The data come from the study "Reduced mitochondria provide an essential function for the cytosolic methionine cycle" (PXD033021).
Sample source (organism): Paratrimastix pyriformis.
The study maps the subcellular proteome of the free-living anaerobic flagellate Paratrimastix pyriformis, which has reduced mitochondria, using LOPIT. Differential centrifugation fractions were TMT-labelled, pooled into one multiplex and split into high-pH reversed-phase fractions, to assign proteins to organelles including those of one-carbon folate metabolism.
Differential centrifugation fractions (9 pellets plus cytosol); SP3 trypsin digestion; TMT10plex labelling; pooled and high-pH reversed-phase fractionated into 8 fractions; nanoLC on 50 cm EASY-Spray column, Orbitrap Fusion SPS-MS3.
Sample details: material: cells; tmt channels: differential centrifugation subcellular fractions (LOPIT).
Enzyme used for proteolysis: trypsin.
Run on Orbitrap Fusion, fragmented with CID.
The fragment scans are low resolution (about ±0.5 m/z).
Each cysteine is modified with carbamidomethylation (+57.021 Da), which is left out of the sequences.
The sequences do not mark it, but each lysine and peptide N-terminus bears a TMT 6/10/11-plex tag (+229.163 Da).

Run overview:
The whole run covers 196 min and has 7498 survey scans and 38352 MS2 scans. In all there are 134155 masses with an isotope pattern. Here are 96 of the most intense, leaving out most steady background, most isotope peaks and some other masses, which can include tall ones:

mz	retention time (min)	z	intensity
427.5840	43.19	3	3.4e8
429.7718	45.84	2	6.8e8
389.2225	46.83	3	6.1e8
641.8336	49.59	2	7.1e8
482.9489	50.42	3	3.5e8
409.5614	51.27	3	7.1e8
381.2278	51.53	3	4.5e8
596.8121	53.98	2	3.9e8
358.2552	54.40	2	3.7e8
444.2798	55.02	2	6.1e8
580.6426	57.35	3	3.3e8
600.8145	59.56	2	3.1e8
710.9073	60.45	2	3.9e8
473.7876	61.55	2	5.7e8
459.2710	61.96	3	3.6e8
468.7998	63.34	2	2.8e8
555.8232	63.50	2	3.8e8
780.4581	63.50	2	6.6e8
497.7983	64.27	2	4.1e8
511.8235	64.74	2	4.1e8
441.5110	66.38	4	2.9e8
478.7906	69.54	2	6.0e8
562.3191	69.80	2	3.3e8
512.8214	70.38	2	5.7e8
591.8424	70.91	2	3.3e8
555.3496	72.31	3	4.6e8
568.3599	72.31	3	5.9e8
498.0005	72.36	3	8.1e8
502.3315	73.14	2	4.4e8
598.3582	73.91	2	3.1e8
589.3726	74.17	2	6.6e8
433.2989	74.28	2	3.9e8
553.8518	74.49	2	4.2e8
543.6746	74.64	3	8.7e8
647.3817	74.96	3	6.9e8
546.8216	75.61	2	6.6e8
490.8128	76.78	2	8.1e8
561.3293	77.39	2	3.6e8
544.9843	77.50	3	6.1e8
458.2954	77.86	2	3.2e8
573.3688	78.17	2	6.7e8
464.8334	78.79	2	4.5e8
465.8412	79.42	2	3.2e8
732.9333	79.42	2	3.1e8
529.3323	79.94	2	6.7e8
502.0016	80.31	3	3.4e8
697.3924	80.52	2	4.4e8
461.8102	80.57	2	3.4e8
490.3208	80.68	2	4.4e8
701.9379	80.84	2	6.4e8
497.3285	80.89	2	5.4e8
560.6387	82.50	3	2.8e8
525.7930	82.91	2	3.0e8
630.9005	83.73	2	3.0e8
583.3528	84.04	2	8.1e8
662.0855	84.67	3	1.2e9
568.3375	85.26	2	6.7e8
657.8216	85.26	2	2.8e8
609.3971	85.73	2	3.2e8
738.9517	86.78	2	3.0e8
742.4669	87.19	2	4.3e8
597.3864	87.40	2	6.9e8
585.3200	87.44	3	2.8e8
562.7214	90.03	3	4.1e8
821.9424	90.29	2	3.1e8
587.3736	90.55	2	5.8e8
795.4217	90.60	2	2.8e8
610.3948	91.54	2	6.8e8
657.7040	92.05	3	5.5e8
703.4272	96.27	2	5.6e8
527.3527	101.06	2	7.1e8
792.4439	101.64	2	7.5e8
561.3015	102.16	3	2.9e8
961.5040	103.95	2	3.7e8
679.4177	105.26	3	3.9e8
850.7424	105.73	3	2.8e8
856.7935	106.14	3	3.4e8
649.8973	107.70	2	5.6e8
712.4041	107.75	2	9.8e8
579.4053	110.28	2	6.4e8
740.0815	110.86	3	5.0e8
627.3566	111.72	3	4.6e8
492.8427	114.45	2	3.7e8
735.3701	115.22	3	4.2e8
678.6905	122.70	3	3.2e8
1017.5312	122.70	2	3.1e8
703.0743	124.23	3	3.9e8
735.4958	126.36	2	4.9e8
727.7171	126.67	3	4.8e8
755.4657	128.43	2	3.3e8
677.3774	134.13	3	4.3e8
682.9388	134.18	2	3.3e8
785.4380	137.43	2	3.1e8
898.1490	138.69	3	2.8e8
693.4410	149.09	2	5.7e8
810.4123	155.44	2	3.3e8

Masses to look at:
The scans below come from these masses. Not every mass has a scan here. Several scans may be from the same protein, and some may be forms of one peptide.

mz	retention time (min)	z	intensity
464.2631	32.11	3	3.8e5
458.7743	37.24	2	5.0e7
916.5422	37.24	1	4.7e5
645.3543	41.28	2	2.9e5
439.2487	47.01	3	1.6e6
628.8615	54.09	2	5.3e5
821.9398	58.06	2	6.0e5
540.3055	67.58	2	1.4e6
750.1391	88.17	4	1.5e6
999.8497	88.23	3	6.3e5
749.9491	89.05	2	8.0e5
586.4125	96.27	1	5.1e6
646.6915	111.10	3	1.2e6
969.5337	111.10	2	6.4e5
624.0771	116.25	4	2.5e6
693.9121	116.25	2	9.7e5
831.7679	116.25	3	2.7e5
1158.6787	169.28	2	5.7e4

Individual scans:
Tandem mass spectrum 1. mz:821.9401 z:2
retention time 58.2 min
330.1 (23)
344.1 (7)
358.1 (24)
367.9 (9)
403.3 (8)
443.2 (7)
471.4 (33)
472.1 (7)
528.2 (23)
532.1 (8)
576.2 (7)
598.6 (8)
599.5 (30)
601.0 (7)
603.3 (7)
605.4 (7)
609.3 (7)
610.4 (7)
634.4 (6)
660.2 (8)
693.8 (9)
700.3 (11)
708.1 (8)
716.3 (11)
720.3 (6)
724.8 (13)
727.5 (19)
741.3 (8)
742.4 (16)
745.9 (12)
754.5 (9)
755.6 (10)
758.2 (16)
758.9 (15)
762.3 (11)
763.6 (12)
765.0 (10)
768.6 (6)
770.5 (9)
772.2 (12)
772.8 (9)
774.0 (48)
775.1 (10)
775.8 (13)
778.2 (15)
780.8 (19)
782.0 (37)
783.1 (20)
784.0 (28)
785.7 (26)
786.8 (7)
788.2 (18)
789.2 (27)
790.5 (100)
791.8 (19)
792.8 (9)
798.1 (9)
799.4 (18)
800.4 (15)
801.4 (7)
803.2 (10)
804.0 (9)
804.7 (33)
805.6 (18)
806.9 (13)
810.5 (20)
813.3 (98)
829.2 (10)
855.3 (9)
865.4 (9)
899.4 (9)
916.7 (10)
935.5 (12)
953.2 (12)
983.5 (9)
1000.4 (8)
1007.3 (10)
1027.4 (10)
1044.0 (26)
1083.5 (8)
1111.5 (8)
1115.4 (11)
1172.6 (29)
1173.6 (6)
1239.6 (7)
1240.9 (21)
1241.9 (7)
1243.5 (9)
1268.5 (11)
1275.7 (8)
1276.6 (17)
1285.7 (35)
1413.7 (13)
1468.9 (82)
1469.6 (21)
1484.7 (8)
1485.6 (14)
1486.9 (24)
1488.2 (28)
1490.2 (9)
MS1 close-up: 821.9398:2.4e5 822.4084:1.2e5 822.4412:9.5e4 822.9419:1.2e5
Proposed peptides: {"QLGAQQQQELDR": "almost certain"}
From: Nucleoprotein TPR (PAPYR_4421, A0ABQ8UKC9)
Interpreted peaks:
ion	m/z
y3	403.3
a2	443.2
b2	471.4
b3	528.2
y4	532.1
b4	599.5
y11-H2O++	634.4
y5	660.2
b5	727.5
precursor-H2O++	813.3
b7	983.5
b8	1111.5
y9	1115.4
y10	1172.6
y10 iso1	1173.6
b9	1240.9
b9 iso1	1241.9
y11	1285.7
b11	1468.9

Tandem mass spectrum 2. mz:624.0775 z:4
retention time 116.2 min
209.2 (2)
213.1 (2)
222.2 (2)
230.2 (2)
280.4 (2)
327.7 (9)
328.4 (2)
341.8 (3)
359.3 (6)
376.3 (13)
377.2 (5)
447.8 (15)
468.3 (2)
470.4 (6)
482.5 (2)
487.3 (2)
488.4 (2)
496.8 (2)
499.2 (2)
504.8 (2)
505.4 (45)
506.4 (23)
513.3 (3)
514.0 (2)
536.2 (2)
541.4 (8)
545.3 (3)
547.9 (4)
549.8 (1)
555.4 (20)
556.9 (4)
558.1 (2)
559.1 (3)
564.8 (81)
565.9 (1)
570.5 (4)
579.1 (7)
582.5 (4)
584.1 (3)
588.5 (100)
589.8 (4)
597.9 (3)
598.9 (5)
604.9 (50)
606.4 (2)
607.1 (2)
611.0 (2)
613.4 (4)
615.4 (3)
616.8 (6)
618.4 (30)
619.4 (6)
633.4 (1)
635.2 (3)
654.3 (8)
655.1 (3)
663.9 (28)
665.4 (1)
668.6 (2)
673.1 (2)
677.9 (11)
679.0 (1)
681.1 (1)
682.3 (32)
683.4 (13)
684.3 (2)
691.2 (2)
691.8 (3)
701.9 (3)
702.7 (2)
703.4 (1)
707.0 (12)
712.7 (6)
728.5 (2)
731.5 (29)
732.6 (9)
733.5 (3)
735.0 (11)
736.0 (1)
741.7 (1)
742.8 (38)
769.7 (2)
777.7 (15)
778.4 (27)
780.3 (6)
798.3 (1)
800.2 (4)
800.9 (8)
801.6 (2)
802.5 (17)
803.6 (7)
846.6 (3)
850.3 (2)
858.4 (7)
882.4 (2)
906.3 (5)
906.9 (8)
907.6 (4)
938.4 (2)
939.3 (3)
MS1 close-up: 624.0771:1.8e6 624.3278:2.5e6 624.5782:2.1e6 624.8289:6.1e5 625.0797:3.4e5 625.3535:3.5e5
Proposed peptides: {"EWHPDMSLEEAHALLEK": "almost certain"}
From: Proteasome subunit beta (PAPYR_6071, A0ABQ8UJX6)
Interpreted peaks:
ion	m/z
y1	376.3
b5++	447.8
y2	505.4
b2	545.3
b12+++	564.8
y8++	570.5
b13+++	588.5
y14+++	604.9
b8++	613.4
y3	618.4
y3 iso1	619.4
b15+++	663.9
b9++	677.9
b3	682.3
b3 iso1	683.4
y4	731.5
y4 iso1	732.6
y11++	735.0
b10++	742.8
b11++	777.7
y12++	800.9
y5	802.5
y5 iso1	803.6
b12++	846.6

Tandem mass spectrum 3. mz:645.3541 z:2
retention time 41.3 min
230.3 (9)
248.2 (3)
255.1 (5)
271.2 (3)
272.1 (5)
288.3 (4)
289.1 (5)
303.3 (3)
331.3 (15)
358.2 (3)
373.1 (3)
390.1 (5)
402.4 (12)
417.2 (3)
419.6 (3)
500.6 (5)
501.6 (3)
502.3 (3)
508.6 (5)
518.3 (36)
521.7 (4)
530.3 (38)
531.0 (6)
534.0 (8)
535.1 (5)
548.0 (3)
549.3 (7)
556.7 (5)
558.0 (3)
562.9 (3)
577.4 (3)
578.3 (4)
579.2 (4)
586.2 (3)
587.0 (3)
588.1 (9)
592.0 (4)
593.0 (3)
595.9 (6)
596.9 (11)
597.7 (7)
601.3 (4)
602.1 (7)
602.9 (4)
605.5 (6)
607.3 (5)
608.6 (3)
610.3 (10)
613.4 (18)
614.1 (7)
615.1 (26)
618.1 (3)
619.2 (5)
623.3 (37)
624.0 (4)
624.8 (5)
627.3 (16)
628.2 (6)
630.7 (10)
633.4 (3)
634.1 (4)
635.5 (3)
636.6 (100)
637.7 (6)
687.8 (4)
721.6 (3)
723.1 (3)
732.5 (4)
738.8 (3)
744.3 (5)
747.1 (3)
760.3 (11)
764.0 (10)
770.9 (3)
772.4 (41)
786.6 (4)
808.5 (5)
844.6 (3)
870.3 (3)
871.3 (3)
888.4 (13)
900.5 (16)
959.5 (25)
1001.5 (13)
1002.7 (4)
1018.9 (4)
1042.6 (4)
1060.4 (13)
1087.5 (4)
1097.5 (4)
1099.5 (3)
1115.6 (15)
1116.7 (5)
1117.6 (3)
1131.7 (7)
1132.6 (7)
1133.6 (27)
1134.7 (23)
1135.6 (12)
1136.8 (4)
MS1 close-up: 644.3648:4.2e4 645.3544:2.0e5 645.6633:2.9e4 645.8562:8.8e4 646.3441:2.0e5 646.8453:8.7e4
Proposed peptides: {"TAQIEQTNR": "almost certain"}
From: Nucleoprotein TPR (PAPYR_4421, A0ABQ8UKC9)
Interpreted peaks:
ion	m/z
y2-H2O	271.2
y2	289.1
b1	331.3
y3	390.1
b2	402.4
a3	502.3
y4	518.3
b3	530.3
precursor-H2O++	636.6
y6	760.3
b5	772.4
y7	888.4
b6	900.5
y8	959.5
b7	1001.5
b7 iso1	1002.7
b8	1115.6
b8 iso1	1116.7

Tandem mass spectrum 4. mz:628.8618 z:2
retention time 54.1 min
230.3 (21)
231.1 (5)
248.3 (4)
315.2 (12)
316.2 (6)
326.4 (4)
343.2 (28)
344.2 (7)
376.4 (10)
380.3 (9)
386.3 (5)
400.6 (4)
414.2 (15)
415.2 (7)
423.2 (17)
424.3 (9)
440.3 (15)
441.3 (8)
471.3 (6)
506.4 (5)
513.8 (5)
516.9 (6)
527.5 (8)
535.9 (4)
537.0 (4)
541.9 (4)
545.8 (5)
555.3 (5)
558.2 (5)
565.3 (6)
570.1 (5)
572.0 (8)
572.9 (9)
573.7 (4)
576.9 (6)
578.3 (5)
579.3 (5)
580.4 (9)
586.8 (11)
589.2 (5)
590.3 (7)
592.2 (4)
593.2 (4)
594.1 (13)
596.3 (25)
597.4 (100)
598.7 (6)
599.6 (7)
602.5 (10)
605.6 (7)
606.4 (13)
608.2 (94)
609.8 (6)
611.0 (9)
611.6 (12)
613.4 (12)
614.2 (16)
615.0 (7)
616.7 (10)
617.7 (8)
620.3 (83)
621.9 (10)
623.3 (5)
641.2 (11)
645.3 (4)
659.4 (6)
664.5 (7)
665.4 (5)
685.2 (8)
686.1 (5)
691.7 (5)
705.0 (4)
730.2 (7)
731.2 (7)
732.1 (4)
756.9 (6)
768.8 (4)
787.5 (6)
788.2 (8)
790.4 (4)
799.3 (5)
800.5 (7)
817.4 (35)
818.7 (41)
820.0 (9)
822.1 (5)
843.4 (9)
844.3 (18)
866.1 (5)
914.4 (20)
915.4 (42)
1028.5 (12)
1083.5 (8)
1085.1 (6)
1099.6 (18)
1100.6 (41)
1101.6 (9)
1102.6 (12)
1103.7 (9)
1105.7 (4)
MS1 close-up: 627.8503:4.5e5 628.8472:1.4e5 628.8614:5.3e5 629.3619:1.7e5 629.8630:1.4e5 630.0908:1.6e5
Proposed peptides: {"LAGTSASPPAR": "almost certain"}
From: Uncharacterized protein (PAPYR_5622, A0ABQ8UIM9)
Interpreted peaks:
ion	m/z
a1	315.2
b1 or y3	343.2
a2	386.3
b2	414.2
y4-NH3	423.2
y4	440.3
b3	471.3
precursor-H2O++	620.3
b5	659.4
y7	685.2
b7	817.4
y9	843.4
y10	914.4

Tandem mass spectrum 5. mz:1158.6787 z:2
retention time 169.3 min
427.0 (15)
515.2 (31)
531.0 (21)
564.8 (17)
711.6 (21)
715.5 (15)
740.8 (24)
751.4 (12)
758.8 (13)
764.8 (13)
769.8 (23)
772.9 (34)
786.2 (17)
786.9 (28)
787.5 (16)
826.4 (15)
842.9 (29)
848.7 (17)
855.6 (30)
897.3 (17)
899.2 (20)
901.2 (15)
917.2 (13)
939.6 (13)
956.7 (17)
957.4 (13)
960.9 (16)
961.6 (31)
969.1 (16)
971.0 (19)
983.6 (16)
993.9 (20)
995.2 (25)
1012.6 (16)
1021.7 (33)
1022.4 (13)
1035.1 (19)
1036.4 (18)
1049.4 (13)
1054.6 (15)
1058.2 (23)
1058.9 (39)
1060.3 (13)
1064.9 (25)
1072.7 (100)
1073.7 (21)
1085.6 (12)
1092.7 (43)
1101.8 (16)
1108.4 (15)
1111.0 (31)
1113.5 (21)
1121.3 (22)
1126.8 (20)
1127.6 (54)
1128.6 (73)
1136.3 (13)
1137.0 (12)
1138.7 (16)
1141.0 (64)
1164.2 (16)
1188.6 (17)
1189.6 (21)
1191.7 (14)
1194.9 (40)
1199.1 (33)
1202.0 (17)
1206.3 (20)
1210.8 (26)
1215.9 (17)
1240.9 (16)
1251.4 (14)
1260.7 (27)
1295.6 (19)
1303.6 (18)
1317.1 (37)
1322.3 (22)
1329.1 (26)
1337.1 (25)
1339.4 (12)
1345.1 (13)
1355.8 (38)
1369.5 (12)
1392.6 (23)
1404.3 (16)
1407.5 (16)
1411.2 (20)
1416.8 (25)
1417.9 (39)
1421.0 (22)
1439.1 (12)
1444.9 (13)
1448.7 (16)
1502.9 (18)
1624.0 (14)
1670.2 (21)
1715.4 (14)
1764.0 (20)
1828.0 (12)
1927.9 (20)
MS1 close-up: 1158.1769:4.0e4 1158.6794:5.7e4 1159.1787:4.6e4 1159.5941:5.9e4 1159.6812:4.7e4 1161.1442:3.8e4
Proposed peptides: no peptide assigned

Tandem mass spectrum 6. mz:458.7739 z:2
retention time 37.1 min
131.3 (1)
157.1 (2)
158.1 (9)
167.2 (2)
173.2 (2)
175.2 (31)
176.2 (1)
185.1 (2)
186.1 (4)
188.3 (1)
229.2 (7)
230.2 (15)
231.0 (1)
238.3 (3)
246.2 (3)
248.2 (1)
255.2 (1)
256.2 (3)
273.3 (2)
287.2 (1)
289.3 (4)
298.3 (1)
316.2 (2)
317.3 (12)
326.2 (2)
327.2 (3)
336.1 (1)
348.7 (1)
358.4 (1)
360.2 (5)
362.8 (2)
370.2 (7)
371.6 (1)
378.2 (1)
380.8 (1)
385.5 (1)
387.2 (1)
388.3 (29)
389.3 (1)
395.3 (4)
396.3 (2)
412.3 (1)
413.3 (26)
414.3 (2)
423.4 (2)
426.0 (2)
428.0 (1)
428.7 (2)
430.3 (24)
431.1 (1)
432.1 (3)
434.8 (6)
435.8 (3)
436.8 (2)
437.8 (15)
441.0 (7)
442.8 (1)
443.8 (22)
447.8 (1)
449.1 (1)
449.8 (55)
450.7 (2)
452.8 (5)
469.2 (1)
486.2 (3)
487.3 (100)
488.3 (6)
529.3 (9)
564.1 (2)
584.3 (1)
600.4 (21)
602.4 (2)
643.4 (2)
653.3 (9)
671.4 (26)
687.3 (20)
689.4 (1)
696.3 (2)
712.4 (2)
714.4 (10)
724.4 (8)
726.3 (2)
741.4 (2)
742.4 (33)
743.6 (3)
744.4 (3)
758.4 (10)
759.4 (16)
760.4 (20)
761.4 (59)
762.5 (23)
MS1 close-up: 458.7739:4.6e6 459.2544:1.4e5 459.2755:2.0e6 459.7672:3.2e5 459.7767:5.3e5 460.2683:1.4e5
Proposed peptides: {"SAVPSAR": "highly likely"}
Interpreted peaks:
ion	m/z
y1-NH3	158.1
y1	175.2
y2-NH3	229.2
y2	246.2
a1	289.3
b1	317.3
a2	360.2
b2-H2O	370.2
b2	388.3
b2 iso1	389.3
y4-NH3	413.3
y4-NH3 iso1	414.3
y4	430.3
y4 iso1	431.1
precursor-H2O++	449.8
b3	487.3
b3 iso1	488.3
y5	529.3
y6	600.4
a5	643.4
b5-H2O	653.3
b5	671.4
b6-H2O	724.4
b6	742.4
b6 iso1	743.6

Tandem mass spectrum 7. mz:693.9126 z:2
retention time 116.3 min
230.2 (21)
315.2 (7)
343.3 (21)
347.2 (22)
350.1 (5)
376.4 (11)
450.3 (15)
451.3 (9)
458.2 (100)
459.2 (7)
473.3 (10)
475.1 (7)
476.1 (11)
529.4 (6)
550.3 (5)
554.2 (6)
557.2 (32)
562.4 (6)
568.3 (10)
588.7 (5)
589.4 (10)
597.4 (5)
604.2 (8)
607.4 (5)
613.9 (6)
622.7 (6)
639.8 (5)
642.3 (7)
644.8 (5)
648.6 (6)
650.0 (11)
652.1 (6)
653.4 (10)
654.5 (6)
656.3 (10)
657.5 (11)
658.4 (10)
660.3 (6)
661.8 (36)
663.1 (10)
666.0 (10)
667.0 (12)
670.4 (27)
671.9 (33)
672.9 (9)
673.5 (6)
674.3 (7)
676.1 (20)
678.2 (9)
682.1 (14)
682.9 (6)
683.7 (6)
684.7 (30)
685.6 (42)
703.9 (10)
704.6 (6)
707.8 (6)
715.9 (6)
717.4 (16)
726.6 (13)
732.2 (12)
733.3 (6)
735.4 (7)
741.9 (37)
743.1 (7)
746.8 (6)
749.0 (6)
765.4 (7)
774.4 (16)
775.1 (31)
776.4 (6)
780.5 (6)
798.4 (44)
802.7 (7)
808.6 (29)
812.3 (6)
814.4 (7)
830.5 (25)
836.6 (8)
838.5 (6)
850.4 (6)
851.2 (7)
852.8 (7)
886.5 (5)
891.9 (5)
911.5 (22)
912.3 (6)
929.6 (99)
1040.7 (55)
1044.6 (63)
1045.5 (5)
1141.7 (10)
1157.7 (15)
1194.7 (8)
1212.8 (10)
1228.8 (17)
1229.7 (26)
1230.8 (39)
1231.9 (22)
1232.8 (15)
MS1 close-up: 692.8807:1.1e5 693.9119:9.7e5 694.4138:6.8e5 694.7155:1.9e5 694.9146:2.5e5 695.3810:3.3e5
Proposed peptides: {"LDVLQLETAR": "almost certain"}
From: Nucleoprotein TPR (PAPYR_4421, A0ABQ8UKC9)
Interpreted peaks:
ion	m/z
a1	315.2
b1	343.3
y3	347.2
b2	458.2
y4	476.1
a3	529.4
b3	557.2
y5	589.4
b4	670.4
precursor-H2O++	684.7
y6	717.4
b5-H2O	780.5
b5	798.4
y7	830.5
b6	911.5
y8	929.6
b7	1040.7
y9	1044.6
y9 iso1	1045.5
b8	1141.7
b9-H2O	1194.7
b9	1212.8

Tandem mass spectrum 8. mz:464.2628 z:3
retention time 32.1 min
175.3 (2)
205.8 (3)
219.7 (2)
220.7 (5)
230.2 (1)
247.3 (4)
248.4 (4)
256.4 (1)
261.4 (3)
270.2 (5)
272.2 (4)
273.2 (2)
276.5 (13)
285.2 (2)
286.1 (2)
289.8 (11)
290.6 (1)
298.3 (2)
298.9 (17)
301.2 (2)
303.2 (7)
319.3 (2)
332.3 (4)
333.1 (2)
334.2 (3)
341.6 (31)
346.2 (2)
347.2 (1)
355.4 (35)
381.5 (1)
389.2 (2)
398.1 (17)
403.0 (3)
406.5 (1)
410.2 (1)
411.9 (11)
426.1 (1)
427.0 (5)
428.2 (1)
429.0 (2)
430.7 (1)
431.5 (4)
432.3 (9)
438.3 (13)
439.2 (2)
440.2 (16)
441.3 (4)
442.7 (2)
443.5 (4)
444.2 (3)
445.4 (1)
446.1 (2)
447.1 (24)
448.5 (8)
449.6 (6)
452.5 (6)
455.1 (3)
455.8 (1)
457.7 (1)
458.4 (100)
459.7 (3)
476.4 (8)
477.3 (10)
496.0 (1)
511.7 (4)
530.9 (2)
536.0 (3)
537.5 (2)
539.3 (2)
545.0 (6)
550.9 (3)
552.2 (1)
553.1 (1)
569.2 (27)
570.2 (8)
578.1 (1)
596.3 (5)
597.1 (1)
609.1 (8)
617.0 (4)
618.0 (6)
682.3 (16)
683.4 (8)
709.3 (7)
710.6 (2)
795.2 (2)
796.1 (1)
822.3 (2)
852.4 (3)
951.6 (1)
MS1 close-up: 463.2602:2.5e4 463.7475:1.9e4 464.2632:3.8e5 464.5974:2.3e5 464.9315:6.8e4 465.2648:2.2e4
Proposed peptides: {"AHTGLIEHQR": "almost certain"}
From: Nucleoprotein TPR (PAPYR_4421, A0ABQ8UKC9)
Interpreted peaks:
ion	m/z
b4-H2O++	289.8
b4++	298.9
y2	303.2
y5++	341.6
b5++	355.4
y6++	398.1
b6++	411.9
b2	438.3
b2 iso1	439.2
y3	440.2
y3 iso1	441.3
precursor-H2O+++	458.4
b7++	476.4
y8++	477.3
b3	539.3
y4	569.2
y4 iso1	570.2
b4	596.3
b4 iso1	597.1
b9++	609.1
y5	682.3
y5 iso1	683.4
y7	852.4

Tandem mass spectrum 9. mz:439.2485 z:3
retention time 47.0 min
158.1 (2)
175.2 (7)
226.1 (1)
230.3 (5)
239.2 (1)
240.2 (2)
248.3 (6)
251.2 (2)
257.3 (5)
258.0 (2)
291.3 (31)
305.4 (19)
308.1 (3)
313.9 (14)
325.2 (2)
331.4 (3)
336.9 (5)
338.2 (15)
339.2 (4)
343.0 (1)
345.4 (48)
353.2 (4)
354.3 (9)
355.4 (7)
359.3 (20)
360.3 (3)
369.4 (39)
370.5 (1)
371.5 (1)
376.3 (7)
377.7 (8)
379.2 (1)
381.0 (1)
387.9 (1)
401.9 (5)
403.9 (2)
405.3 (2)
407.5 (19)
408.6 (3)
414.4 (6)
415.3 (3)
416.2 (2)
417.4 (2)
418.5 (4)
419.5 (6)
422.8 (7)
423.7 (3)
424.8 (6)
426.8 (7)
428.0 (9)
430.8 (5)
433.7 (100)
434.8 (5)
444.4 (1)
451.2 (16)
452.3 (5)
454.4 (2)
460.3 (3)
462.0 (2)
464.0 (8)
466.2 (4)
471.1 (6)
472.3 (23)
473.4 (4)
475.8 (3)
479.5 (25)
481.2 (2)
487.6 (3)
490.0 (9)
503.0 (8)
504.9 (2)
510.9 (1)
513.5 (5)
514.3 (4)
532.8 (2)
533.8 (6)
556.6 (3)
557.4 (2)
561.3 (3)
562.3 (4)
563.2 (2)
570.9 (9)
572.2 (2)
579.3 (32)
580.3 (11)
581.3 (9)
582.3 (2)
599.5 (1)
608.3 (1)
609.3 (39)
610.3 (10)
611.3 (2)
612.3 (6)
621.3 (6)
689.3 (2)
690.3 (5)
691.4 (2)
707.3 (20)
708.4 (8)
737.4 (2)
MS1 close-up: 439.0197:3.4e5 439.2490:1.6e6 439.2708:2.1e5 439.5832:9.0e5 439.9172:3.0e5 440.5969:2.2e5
Proposed peptides: {"ELHQQIYR": "almost certain"}
From: WW domain-binding protein 4 (PAPYR_11147, A0ABQ8U4D9)
Interpreted peaks:
ion	m/z
y1	175.2
b3++	305.4
y2	338.2
y5++	354.3
b1	359.3
b1 iso1	360.3
b4++	369.4
y3	451.2
y3 iso1	452.3
b2	472.3
b2 iso1	473.4
y7++	479.5
b6++	490.0
y4	579.3
y4 iso1	580.3
b3	609.3
b3 iso1	610.3
y5	707.3
y5 iso1	708.4

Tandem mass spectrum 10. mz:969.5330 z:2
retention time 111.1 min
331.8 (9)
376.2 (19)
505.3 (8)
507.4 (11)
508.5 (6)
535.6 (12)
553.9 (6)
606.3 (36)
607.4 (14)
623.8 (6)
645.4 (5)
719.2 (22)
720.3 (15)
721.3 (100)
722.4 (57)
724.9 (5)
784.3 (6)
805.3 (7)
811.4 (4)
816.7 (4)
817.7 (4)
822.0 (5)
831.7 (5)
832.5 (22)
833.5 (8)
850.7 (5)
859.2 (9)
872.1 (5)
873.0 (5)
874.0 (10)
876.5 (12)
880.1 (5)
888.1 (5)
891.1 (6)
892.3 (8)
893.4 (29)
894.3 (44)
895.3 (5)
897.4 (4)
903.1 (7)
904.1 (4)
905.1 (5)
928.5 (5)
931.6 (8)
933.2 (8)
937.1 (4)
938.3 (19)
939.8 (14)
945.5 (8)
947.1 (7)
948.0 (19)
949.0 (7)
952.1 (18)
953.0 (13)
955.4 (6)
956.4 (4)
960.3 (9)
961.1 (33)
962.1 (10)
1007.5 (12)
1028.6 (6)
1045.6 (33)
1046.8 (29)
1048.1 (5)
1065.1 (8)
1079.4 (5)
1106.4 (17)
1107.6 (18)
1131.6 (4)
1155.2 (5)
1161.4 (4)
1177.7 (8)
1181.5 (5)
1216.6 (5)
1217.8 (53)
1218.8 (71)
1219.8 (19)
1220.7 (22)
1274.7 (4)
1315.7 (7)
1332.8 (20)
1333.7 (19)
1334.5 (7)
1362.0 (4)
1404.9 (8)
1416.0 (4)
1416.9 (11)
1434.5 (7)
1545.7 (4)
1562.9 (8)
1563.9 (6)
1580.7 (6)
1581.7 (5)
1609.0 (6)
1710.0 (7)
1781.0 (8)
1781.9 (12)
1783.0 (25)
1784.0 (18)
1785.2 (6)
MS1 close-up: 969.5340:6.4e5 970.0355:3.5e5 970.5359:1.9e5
Proposed peptides: {"TGFADGDNVLLTEK": "almost certain"}
From: RNA ligase domain-containing protein (PAPYR_4032, A0ABQ8UL70)
Interpreted peaks:
ion	m/z
y1	376.2
y2	505.3
a3	507.4
y3 or b4	606.3
y4	719.2
b5	721.3
b5 iso1	722.4
y5	832.5
y5 iso1	833.5
b7	893.4
y6	931.6
precursor-H2O++	960.3
b8	1007.5
y7-NH3	1028.6
y7	1045.6
b9	1106.4
y9	1217.8
y10 or b11	1332.8
b13-NH3	1545.7
b13	1562.9
b13 iso1	1563.9

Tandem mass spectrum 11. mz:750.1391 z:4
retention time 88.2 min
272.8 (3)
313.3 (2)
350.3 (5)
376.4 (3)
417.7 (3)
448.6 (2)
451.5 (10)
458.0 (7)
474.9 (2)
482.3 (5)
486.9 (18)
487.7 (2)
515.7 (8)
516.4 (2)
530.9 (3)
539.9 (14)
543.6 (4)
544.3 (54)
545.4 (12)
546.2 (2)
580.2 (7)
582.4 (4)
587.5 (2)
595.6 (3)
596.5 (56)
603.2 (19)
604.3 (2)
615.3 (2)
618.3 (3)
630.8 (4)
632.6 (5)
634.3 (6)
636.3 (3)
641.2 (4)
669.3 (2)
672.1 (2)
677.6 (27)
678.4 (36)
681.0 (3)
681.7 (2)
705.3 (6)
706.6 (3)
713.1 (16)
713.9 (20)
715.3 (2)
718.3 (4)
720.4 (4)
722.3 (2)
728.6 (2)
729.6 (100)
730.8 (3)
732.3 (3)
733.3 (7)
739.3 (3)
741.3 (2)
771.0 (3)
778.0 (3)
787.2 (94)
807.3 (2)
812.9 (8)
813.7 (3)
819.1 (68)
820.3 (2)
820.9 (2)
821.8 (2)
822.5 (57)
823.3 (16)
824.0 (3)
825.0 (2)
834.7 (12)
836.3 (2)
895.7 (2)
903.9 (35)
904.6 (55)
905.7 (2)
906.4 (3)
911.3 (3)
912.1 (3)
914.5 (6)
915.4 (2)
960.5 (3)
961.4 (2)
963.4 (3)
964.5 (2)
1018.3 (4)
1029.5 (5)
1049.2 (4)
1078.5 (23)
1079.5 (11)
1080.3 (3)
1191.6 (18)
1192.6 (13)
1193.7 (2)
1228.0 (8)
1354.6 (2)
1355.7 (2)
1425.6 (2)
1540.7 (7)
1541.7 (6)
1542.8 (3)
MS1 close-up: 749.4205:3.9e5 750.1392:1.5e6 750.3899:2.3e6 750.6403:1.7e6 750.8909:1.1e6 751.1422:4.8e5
Proposed peptides: {"MSGEAEEDIYADPTTQEKPAK": "almost certain"}
From: Uncharacterized protein (PAPYR_617, A0ABQ8UVM0)
Interpreted peaks:
ion	m/z
y1	376.4
y4++	451.5
b8++	539.9
y3	544.3
y3 iso1	545.4
b9++	596.5
y12+++	603.2
b4	634.3
b5	705.3
b11++	713.1
y9++	729.6
b12++	771.0
y10++	787.2
y11++	822.5
b6	834.7
y12++	903.9
y13++	960.5
b7	963.4
b7 iso1	964.5
y14++	1018.3
b17++	1049.2
b8	1078.5
b8 iso1	1079.5
b9	1191.6
b9 iso1	1192.6
b10	1354.6
b11	1425.6
b12	1540.7
b12 iso1	1541.7

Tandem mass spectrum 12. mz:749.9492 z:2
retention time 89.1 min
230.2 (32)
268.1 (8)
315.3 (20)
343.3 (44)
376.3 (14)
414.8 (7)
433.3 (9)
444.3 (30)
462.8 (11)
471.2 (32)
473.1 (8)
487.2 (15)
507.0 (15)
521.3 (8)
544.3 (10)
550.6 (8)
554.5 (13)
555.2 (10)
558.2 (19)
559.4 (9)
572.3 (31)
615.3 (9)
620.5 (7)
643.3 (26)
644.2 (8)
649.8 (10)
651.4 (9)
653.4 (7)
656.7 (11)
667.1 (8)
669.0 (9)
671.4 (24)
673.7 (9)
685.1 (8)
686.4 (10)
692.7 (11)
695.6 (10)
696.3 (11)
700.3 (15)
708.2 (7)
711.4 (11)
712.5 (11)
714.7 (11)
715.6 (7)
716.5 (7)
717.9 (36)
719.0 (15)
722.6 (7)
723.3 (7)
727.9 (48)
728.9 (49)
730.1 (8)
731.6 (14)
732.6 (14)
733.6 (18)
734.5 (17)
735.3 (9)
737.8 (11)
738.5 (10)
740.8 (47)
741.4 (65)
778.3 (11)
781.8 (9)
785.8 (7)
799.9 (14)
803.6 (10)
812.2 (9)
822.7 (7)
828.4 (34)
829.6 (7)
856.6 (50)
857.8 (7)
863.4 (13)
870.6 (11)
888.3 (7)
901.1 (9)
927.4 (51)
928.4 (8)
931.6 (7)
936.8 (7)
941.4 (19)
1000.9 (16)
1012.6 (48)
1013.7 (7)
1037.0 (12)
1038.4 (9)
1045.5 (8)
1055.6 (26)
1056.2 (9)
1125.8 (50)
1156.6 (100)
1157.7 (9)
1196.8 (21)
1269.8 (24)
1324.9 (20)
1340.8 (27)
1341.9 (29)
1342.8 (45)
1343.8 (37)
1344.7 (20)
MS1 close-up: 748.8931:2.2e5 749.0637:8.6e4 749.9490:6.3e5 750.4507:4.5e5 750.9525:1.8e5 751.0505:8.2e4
Proposed peptides: {"LTQAGQLALAQR": "almost certain"}
From: Nucleoprotein TPR (PAPYR_4421, A0ABQ8UKC9)
Interpreted peaks:
ion	m/z
a1	315.3
b1	343.3
b2	444.3
y4	487.2
a3	544.3
y5	558.2
y5 iso1	559.4
b3	572.3
b4	643.3
b4 iso1	644.2
y6-H2O	653.4
y6	671.4
b5	700.3
precursor-H2O++	741.4
b6	828.4
b6 iso1	829.6
y8	856.6
y8 iso1	857.8
y9	927.4
y9 iso1	928.4
b7	941.4
b8	1012.6
b8 iso1	1013.7
y10	1055.6
b9	1125.8
y11	1156.6
y11 iso1	1157.7
b10	1196.8
b11	1324.9

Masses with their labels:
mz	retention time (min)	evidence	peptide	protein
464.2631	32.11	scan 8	AHTGLIEHQR	Nucleoprotein TPR (A0ABQ8UKC9)
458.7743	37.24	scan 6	SAVPSAR	-
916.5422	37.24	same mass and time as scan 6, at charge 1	SAVPSAR	-
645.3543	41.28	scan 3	TAQIEQTNR	Nucleoprotein TPR (A0ABQ8UKC9)
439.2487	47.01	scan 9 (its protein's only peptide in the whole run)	ELHQQIYR	WW domain-binding protein 4 (A0ABQ8U4D9) (rests on one peptide)
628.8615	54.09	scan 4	LAGTSASPPAR	Uncharacterized protein (A0ABQ8UIM9)
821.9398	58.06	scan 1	QLGAQQQQELDR	Nucleoprotein TPR (A0ABQ8UKC9)
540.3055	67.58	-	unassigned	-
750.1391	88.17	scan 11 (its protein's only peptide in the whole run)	MSGEAEEDIYADPTTQEKPAK	Uncharacterized protein (A0ABQ8UVM0) (rests on one peptide)
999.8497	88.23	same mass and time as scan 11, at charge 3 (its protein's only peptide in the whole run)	MSGEAEEDIYADPTTQEKPAK	Uncharacterized protein (A0ABQ8UVM0) (rests on one peptide)
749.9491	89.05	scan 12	LTQAGQLALAQR	Nucleoprotein TPR (A0ABQ8UKC9)
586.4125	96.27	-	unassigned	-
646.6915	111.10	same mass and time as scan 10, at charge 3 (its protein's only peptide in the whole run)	TGFADGDNVLLTEK	RNA ligase domain-containing protein (A0ABQ8UL70) (rests on one peptide)
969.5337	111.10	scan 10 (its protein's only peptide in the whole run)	TGFADGDNVLLTEK	RNA ligase domain-containing protein (A0ABQ8UL70) (rests on one peptide)
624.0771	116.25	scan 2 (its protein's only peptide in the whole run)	EWHPDMSLEEAHALLEK	Proteasome subunit beta (A0ABQ8UJX6) (rests on one peptide)
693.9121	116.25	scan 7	LDVLQLETAR	Nucleoprotein TPR (A0ABQ8UKC9)
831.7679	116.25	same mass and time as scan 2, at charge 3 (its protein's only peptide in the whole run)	EWHPDMSLEEAHALLEK	Proteasome subunit beta (A0ABQ8UJX6) (rests on one peptide)
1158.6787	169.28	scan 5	unassigned	-

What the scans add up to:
- Scans 1, 3, 7, 8 and 12: 5 peptides of Nucleoprotein TPR (PAPYR_4421, A0ABQ8UKC9). These scans cover residues 457-465, 748-757, 1150-1161 and 1286-1307 of its 2478 residues.